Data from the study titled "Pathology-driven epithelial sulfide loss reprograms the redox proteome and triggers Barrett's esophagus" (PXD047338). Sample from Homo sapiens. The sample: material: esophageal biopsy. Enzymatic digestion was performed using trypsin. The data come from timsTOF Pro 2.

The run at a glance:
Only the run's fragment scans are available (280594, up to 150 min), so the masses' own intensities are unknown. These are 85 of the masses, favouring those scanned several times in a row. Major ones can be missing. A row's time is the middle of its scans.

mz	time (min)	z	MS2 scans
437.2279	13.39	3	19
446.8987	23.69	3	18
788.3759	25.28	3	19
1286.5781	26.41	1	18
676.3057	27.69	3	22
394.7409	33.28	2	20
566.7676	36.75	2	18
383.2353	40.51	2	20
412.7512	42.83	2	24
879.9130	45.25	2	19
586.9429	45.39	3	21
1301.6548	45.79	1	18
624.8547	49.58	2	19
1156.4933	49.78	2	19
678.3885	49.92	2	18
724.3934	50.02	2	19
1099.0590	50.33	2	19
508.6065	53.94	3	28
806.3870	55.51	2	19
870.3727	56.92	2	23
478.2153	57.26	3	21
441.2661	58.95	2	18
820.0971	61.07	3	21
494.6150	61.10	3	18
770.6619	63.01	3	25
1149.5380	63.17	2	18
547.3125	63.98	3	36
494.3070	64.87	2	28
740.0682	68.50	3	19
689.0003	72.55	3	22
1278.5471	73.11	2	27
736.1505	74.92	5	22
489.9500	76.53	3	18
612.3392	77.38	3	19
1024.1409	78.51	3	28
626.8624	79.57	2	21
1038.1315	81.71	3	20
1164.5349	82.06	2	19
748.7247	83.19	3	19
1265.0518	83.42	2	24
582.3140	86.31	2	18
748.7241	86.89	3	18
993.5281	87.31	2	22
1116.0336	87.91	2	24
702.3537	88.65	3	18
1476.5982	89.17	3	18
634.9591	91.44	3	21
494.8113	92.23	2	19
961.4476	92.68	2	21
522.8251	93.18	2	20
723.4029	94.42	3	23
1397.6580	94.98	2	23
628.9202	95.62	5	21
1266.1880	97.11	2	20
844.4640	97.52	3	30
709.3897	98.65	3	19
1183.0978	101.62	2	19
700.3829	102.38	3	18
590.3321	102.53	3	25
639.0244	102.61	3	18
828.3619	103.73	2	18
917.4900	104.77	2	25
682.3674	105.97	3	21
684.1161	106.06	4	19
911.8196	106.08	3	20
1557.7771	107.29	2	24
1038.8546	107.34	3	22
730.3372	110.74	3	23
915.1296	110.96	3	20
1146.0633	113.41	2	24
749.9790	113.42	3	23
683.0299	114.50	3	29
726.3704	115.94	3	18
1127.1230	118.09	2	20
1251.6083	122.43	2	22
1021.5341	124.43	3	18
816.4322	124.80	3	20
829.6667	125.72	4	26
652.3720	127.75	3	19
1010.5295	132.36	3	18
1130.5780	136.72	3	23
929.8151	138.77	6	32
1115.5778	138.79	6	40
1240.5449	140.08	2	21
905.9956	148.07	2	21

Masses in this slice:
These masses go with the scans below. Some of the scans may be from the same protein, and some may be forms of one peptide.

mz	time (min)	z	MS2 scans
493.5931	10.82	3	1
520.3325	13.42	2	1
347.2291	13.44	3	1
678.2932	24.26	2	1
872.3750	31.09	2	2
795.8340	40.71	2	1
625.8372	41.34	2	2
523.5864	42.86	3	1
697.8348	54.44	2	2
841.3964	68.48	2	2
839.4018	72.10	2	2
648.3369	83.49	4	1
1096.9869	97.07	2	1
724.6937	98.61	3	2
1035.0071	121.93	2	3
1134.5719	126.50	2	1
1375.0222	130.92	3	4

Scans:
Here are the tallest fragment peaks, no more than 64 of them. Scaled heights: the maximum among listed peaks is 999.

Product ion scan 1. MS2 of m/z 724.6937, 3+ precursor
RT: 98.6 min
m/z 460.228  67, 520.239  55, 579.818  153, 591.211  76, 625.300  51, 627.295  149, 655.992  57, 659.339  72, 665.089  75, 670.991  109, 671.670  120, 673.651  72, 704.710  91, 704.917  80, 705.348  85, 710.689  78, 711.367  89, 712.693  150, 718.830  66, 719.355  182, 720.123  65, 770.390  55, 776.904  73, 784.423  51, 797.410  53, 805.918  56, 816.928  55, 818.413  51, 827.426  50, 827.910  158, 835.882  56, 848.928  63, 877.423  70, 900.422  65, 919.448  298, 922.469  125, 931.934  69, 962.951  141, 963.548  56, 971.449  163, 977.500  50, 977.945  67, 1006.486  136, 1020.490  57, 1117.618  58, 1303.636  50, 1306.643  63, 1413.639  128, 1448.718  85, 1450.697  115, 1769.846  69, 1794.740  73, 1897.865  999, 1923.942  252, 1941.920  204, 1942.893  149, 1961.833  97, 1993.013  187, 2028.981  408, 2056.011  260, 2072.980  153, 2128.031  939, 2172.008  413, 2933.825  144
What each peak is: b5+ 520.239 | y15-NH3++ 818.413 | b18-NH3++ 962.951 | b18++ 971.449 | b13+ 1413.639 | b18+ 1941.920 | y19+ 2072.980
First choice: VGEFSGANKEKLEATINELV + an aluminium ion in place of three protons (+23.958 Da) (site open) (prob. 0.40)

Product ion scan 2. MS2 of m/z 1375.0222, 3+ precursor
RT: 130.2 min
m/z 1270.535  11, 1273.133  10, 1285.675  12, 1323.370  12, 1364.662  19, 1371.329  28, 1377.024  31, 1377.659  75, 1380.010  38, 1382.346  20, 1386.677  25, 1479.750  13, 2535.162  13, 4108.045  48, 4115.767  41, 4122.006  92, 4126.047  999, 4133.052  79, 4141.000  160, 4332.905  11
What each peak is: -
First choice: not identified

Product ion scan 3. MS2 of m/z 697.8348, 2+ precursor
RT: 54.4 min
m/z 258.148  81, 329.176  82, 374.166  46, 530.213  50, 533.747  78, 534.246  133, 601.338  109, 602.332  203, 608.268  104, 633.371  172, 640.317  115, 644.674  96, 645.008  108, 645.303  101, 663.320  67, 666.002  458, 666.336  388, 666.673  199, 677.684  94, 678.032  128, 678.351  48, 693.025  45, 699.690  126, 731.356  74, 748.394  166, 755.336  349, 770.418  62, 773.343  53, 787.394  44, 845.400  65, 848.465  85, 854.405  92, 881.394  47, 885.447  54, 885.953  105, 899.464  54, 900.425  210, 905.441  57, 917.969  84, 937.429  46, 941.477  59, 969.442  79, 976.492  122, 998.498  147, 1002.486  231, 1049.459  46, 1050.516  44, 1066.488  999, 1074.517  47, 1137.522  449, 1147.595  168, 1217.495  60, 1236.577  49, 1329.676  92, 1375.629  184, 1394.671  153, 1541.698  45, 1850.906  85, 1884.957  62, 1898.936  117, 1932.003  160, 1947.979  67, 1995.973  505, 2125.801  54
What each peak is: b3+ 258.148 | b4+ 329.176 | y9++ 533.747 | y5+ 608.268 | y6+ 755.336 | b8+ 787.394 | y7+ 854.405 | y8+ 969.442 | y9-CH4SO+ 1002.486 | y9-NH3+ 1049.459 | y9+ 1066.488 | y10+ 1137.522 | y11+ 1236.577
First choice: TGVAPDVFAENM[Oxidation]K (prob. 0.99)

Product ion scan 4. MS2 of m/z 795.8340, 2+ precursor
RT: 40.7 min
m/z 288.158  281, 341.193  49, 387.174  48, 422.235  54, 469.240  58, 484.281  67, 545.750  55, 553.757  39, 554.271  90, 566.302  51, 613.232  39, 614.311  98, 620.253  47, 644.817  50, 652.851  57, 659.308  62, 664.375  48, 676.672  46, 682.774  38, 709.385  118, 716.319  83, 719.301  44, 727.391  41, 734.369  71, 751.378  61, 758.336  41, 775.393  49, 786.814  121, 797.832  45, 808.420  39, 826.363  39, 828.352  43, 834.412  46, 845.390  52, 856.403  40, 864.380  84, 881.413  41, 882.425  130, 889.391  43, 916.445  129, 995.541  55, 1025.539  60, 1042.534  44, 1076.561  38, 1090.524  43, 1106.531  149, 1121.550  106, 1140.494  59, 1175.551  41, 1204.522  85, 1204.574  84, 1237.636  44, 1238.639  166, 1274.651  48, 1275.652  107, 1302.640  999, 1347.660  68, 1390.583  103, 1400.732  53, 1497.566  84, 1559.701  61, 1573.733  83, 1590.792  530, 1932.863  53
What each peak is: b3+ 387.174 | y5-H2O+ 554.271 | y6+ 659.308 | y7+ 716.319 | y8-H2O+ 826.363 | y12+ 1204.522 | y13+ 1390.583
First choice: AEWSDSAQGSESHSL (prob. 0.90)

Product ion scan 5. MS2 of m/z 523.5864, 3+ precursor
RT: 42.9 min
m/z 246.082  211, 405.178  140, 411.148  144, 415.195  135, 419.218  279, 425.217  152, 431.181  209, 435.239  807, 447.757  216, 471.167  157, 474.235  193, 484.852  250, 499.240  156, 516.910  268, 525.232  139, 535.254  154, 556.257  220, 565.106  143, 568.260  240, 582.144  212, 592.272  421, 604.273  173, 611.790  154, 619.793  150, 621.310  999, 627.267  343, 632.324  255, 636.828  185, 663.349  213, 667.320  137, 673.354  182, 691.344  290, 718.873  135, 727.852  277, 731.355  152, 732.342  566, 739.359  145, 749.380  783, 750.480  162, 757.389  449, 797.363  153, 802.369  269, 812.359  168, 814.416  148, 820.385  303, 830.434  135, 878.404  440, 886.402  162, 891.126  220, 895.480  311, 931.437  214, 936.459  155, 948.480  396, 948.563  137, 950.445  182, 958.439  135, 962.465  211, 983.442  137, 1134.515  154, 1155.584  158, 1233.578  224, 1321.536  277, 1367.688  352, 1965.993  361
What each peak is: internal-M[Oxidation]TGV 405.178 | y3+ 435.239 | b5+ 535.254 | b6+ 592.272 | y4+ 621.310 | a7+ 663.349 | b7+ 691.344 | y5-NH3+ 732.342 | y5+ 749.380 | b8-H2O+ 802.369 | b8+ 820.385 | y6+ 878.404 | b9-NH3+ 931.437 | b10+ 1134.515
First choice: SKAM[Oxidation]TGVEQWPYR (prob. 0.99)

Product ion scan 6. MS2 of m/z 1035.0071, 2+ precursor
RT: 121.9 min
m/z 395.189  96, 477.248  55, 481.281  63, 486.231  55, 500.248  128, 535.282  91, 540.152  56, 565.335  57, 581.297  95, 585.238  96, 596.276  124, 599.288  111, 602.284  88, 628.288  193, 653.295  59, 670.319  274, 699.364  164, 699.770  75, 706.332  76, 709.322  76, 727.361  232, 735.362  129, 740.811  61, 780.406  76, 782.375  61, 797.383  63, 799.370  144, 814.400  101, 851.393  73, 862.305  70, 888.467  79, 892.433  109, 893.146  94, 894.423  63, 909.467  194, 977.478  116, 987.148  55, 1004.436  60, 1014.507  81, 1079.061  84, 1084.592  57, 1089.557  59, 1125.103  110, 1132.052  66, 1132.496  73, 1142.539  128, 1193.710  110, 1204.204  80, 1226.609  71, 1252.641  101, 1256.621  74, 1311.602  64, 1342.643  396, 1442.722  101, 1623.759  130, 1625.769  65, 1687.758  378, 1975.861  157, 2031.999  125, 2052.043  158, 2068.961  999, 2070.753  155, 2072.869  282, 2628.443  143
What each peak is: y3+ 395.189 | y5+ 599.288 | b6+ 628.288 | y6-NH3+ 653.295 | y6+ 670.319 | a7+ 699.364 | b7+ 727.361 | y7-CH4SO+ 735.362 | b8-NH3+ 797.383 | y7+ 799.370 | b8+ 814.400 | y8-H2O+ 894.423 | b9-H2O+ 909.467 | y10+ 1142.539 | b12-H2O+ 1252.641 | y12+ 1342.643
First choice: ANALEEVSIETIEAGFM[Oxidation]TK (prob. 0.90)

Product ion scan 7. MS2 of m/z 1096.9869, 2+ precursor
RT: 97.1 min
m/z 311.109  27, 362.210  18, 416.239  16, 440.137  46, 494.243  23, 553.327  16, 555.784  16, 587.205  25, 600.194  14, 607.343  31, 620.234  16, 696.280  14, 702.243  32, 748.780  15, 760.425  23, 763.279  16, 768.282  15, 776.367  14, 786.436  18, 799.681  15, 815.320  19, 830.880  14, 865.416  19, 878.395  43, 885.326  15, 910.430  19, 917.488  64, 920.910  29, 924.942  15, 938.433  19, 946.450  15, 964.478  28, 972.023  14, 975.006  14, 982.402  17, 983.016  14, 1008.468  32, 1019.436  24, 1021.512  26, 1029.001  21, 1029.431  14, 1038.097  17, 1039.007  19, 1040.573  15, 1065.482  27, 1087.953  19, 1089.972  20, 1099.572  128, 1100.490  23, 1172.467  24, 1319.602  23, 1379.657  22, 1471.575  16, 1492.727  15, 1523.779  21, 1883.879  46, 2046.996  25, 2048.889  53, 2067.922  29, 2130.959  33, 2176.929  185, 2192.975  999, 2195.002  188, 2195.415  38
What each peak is: b2+ 311.109 | b4+ 587.205 | y5+ 607.343 | b5+ 702.243 | b6+ 815.320 | y8+ 964.478 | y9+ 1021.512 | b9+ 1172.467 | b12+ 1471.575 | prec+ 2192.975
First choice: YM[Oxidation]EFDLNNEGEIDLM[Oxidation]SLK (prob. 0.90)

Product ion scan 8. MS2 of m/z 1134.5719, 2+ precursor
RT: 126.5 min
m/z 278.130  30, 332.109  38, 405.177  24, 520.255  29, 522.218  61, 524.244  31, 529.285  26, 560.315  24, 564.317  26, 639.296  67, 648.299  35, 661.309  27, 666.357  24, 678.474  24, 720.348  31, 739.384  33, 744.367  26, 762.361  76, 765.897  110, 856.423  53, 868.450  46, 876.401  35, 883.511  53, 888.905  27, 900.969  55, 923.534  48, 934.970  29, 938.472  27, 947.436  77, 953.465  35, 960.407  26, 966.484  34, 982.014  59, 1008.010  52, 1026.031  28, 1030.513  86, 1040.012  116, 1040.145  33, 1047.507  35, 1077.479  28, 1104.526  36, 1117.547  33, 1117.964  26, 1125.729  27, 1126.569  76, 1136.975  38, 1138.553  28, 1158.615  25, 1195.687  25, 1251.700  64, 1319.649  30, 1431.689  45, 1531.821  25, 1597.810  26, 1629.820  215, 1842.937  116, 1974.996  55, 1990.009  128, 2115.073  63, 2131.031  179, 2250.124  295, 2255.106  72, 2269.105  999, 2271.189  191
What each peak is: y3+ 278.130 | y5-H2O+ 522.218 | y6+ 639.296 | b6+ 648.299 | y7-H2O+ 720.348 | b7-NH3+ 744.367 | b15++ 765.897 | b17-NH3++ 856.423 | b8+ 876.401 | b9+ 947.436 | y19-NH3++ 966.484 | b20-H2O++ 1030.513 | y20-NH3++ 1040.012 | b14+ 1431.689 | b16+ 1629.820 | b21-H2O+ 2131.031
First choice: TAFQEALDAAGDKLVVVDFSAT (prob. 0.75)

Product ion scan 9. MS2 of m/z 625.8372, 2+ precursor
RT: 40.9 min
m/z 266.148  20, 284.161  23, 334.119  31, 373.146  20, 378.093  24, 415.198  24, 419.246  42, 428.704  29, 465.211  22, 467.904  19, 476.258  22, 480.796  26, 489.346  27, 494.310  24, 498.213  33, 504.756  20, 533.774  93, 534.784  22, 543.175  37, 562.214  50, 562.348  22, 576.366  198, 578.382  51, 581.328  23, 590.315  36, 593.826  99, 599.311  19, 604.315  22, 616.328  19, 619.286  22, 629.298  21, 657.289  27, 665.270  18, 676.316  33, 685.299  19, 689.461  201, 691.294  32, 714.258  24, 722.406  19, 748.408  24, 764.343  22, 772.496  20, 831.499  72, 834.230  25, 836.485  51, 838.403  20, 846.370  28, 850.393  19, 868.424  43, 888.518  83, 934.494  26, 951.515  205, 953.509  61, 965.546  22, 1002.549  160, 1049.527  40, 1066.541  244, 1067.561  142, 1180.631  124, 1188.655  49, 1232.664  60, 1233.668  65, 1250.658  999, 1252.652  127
What each peak is: internal-DDM[Oxidation] 378.093 | y8++ 476.258 | y9++ 533.774 | b5+ 562.214 | y5+ 576.366 | y10++ 590.315 | b6-H2O+ 657.289 | y6+ 689.461 | y7+ 836.485 | y8-NH3+ 934.494 | y8+ 951.515 | y9-NH3+ 1049.527 | y9+ 1066.541 | prec+ 1250.658
First choice: ALDDM[Oxidation]ISTLKK (prob. 0.99)

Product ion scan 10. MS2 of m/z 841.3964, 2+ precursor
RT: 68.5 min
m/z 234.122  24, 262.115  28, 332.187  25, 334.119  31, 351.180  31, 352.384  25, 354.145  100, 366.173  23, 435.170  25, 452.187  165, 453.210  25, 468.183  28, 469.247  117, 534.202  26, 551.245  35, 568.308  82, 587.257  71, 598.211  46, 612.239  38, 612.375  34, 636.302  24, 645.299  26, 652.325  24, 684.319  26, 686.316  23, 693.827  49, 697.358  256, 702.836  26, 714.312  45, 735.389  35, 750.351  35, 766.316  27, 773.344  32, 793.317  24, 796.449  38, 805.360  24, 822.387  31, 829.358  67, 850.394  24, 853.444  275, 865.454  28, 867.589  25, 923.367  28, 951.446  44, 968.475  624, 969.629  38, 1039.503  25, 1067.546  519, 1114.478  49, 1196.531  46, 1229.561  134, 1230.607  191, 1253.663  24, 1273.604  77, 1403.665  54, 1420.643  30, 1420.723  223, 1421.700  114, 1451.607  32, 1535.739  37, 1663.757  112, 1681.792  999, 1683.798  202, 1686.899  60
What each peak is: a2+ 234.122 | b2+ 262.115 | y3+ 332.187 | internal-EVH 366.173 | b3-NH3+ 435.170 | b3+ 452.187 | internal-W[Trp->Kynurenin]YV 453.210 | internal-NW[Trp->Kynurenin]Y 468.183 | y4+ 469.247 | y5+ 568.308 | y6+ 697.358 | b5+ 714.312 | b6+ 829.358 | y8+ 853.444 | y9-NH3+ 951.446 | y9+ 968.475 | y10+ 1067.546 | b9+ 1114.478 | b10-NH3+ 1196.531 | y11+ 1230.607 | y12-NH3+ 1403.665 | prec+ 1681.792
First choice: FNW[Trp->Kynurenin]YVDGVEVHNAK (prob. 0.90)

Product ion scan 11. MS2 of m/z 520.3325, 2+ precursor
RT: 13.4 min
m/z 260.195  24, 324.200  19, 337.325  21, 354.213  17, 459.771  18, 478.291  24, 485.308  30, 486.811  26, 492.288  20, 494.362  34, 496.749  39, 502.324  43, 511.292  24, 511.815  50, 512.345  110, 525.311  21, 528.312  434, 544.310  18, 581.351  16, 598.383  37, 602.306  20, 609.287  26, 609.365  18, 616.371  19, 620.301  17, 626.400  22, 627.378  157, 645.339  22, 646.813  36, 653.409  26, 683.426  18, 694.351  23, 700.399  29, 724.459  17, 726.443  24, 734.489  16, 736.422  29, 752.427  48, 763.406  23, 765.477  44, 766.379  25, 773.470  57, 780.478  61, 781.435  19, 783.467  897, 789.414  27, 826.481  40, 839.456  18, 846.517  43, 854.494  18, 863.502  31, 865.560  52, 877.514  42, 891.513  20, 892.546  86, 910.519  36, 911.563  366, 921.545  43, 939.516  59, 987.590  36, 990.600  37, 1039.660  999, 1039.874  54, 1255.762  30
What each peak is: y2+ 260.195 | prec-NH3++ 511.815 | b5+ 512.345 | y6+ 528.312 | y7+ 627.378 | y8+ 726.443 | b9+ 780.478 | y9+ 783.467 | y10+ 911.563 | prec+ 1039.660
First choice: KKGVVPGGGLK (prob. 0.99)

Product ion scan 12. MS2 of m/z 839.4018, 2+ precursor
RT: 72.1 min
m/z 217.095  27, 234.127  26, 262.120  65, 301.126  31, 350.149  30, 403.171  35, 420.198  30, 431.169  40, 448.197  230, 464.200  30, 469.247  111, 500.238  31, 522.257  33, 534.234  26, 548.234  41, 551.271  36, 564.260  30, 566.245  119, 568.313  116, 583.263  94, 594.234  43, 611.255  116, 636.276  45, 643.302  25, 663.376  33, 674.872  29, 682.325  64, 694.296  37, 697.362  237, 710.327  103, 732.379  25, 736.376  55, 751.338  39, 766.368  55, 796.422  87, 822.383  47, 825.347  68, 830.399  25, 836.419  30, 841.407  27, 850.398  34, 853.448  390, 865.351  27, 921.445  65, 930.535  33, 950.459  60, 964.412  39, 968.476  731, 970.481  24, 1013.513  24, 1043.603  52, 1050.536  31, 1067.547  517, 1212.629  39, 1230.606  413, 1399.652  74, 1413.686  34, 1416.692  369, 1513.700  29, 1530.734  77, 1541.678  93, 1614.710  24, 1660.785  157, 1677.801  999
Relative to scan 10, the neutral mass is about 3.99 Da lighter. Recurring here: scan 10's b2+, y4+, y5+, y6+, y8+, y9+, y10+ and y11+. Shifted by that mass: scan 10's b3+ to 448.197, b5+ to 710.327.
What each peak is: a2+ 234.127 | b2+ 262.120 | internal-NW 301.126 | internal-WY 350.149 | a3+ 420.198 | b3-NH3+ 431.169 | b3+ 448.197 | y4+ 469.247 | y5+ 568.313 | a4+ 583.263 | b4-NH3+ 594.234 | b4+ 611.255 | y6+ 697.362 | b5+ 710.327 | y7+ 796.422 | b6+ 825.347 | prec-H2O++ 830.399 | y8-NH3+ 836.419 | y8+ 853.448 | b7-NH3+ 865.351 | y9-H2O+ 950.459 | b8-NH3+ 964.412 | y9+ 968.476 | y10-NH3+ 1050.536 | y10+ 1067.547 | y11+ 1230.606 | y12-NH3+ 1399.652 | y12+ 1416.692 | b13-H2O+ 1513.700 | y13+ 1530.734 | prec+ 1677.801
First choice: FNWYVDGVEVHNAK (prob. 0.99)

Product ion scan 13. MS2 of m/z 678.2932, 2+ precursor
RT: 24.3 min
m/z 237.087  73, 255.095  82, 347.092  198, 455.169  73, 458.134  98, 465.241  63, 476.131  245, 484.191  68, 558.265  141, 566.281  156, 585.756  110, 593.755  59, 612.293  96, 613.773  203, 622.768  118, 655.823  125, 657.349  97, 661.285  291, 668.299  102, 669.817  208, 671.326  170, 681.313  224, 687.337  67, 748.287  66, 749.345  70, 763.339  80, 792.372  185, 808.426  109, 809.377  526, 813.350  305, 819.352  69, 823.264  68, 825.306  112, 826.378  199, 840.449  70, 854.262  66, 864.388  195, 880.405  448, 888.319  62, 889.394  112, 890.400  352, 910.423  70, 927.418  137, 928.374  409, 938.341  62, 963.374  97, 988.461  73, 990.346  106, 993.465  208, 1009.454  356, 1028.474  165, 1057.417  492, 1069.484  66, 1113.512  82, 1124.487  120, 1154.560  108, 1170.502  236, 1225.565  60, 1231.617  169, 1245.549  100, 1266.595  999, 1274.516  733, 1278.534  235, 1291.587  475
What each peak is: y4+ 465.241 | y10++ 585.756 | y7+ 813.350 | y8+ 928.374 | y9+ 1057.417 | y10+ 1170.502
First choice: GQLEDSNM[Oxidation]GNFK (prob. 0.90)

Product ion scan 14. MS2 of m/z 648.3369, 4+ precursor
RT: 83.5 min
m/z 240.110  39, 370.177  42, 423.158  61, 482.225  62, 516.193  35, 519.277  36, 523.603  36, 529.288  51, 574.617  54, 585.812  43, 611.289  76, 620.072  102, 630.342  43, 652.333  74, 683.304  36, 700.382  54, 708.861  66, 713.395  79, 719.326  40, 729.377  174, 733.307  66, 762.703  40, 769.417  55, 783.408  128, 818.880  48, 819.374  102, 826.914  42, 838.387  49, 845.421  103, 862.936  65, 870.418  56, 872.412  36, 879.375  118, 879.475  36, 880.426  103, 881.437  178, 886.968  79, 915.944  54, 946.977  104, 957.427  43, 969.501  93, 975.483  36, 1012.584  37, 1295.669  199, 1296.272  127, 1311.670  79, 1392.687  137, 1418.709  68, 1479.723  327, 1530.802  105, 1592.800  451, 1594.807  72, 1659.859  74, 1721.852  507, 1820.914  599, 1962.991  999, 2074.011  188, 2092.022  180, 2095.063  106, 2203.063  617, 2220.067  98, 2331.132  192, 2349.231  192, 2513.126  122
What each peak is: y14+++ 574.617 | b5-NH3+ 611.289 | y20+++ 783.408 | y7+ 880.426 | y11+ 1392.687 | y12+ 1479.723 | y13+ 1592.800 | y14+ 1721.852 | y15+ 1820.914 | y17+ 1962.991 | y18-H2O+ 2074.011 | y18+ 2092.022 | y19-NH3+ 2203.063 | y19+ 2220.067 | y20-NH3+ 2331.132
First choice: EIKQEAAVELSQLRDPQHDLDR (prob. 0.90)

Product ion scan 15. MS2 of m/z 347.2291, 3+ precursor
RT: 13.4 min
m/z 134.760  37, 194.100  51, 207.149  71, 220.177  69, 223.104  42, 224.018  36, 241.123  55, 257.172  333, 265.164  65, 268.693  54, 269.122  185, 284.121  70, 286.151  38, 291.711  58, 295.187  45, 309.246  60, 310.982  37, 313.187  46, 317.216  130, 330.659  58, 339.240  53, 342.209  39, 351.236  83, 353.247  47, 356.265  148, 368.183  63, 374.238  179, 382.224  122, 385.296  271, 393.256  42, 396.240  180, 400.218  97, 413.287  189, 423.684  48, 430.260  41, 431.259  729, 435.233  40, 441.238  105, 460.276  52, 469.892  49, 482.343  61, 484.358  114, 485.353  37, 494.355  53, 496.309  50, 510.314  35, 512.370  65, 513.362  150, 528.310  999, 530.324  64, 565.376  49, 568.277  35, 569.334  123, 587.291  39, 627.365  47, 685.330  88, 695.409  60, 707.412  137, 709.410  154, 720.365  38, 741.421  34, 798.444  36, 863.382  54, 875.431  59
What each peak is: b4++ 207.149 | internal-PGGG 269.122 | y3+ 317.216 | y4+ 374.238 | b9-NH3++ 382.224 | b4+ 413.287 | y5+ 431.259 | y6+ 528.310 | y8-NH3+ 709.410
First choice: KKGVVPGGGLK (prob. 0.90)

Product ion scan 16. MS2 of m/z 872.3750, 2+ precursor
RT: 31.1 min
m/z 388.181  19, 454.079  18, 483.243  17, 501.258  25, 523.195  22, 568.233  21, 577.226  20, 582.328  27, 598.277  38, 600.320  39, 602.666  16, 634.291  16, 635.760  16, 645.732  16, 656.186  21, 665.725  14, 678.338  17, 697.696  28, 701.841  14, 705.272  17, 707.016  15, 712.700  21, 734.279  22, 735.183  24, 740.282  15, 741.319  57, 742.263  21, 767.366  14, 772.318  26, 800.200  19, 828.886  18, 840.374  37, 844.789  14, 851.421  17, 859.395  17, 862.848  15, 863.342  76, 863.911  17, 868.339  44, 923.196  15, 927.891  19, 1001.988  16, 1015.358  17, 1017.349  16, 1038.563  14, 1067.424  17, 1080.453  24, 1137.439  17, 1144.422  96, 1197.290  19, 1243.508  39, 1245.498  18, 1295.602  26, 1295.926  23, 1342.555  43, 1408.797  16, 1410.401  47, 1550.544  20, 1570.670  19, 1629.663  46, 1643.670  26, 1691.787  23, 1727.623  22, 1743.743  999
What each peak is: b6+ 501.258 | y4+ 568.233 | b7-H2O+ 582.328 | b7+ 600.320 | y6+ 740.282 | y14++ 772.318 | prec-CH4SO++ 840.374 | y7+ 868.339 | y8+ 1015.358 | y9+ 1144.422 | y10+ 1243.508 | y11+ 1342.555 | prec+ 1743.743
First choice: ISGGSVVEM[Oxidation]QGDEM[Dioxidation]TR (prob. 0.40)

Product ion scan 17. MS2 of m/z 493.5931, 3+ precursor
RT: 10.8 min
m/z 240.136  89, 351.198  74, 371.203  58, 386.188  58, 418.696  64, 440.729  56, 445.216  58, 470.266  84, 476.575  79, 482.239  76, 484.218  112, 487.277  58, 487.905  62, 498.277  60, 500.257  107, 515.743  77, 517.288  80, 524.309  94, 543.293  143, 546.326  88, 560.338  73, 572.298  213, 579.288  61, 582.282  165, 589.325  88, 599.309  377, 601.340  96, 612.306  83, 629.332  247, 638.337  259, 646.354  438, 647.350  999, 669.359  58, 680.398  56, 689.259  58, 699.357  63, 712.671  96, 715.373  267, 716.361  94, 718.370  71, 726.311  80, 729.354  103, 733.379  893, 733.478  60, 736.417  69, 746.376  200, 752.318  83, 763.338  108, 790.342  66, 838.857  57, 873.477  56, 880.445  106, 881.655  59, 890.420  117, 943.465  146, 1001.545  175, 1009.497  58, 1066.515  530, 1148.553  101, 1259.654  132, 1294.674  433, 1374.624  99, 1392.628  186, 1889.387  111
What each peak is: internal-GANK 371.203 | y8++ 440.729 | b5+ 470.266 | prec-NH3+++ 487.905 | y5-NH3+ 572.298 | b6-NH3+ 582.282 | y5+ 589.325 | b6+ 599.309 | y6-NH3+ 629.332 | y12-H2O++ 638.337 | y6+ 646.354 | y12++ 647.350 | y7-H2O+ 715.373 | y7-NH3+ 716.361 | b7-NH3+ 729.354 | y7+ 733.379 | b7+ 746.376 | y8+ 880.445 | b9+ 890.420 | b10-H2O+ 943.465 | y9+ 1009.497 | y10+ 1066.515 | y11-NH3+ 1148.553
First choice: GQKVGEFSGANKEK (prob. 0.99)

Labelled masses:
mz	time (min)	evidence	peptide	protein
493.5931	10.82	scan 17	GQKVGEFSGANKEK	TXN
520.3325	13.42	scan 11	KKGVVPGGGLK	EIF3J
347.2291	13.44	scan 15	KKGVVPGGGLK	EIF3J
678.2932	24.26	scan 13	GQLEDSNM[Oxidation]GNFK	SNX16
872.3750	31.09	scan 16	ISGGSVVEM[Oxidation]QGDEM[Dioxidation]TR (only a guess)	IDH1, if the peptide is right
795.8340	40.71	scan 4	AEWSDSAQGSESHSL	HLA-E
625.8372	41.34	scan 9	ALDDM[Oxidation]ISTLKK	CCT3
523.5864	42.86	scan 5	SKAM[Oxidation]TGVEQWPYR	CCT3
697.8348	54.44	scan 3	TGVAPDVFAENM[Oxidation]K	HMGCS1
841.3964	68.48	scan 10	FNW[Trp->Kynurenin]YVDGVEVHNAK	Immunoglobulin gamma-1 heavy chain (P0DOX5) (or a close relative)
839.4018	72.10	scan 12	FNWYVDGVEVHNAK	Immunoglobulin gamma-1 heavy chain (P0DOX5) (or a close relative)
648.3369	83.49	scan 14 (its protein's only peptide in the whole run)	EIKQEAAVELSQLRDPQHDLDR	UQCRFS1P1 (rests on one peptide)
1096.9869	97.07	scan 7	YM[Oxidation]EFDLNNEGEIDLM[Oxidation]SLK	AIF1L
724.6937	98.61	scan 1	VGEFSGANKEKLEATINELV and an aluminium ion in place of three protons (+23.958 Da), position not fixed by the fragments (only a guess)	TXN, if the peptide is right
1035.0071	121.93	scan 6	ANALEEVSIETIEAGFM[Oxidation]TK	IDH1
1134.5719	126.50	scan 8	TAFQEALDAAGDKLVVVDFSAT (uncertain)	TXN, if the peptide is right
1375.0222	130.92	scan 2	unknown	-

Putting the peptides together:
- Scans 5 and 9: 2 peptides of T-complex protein 1 subunit gamma (CCT3, P49368). These scans cover residues 129-139 and 426-438 of its 545 residues.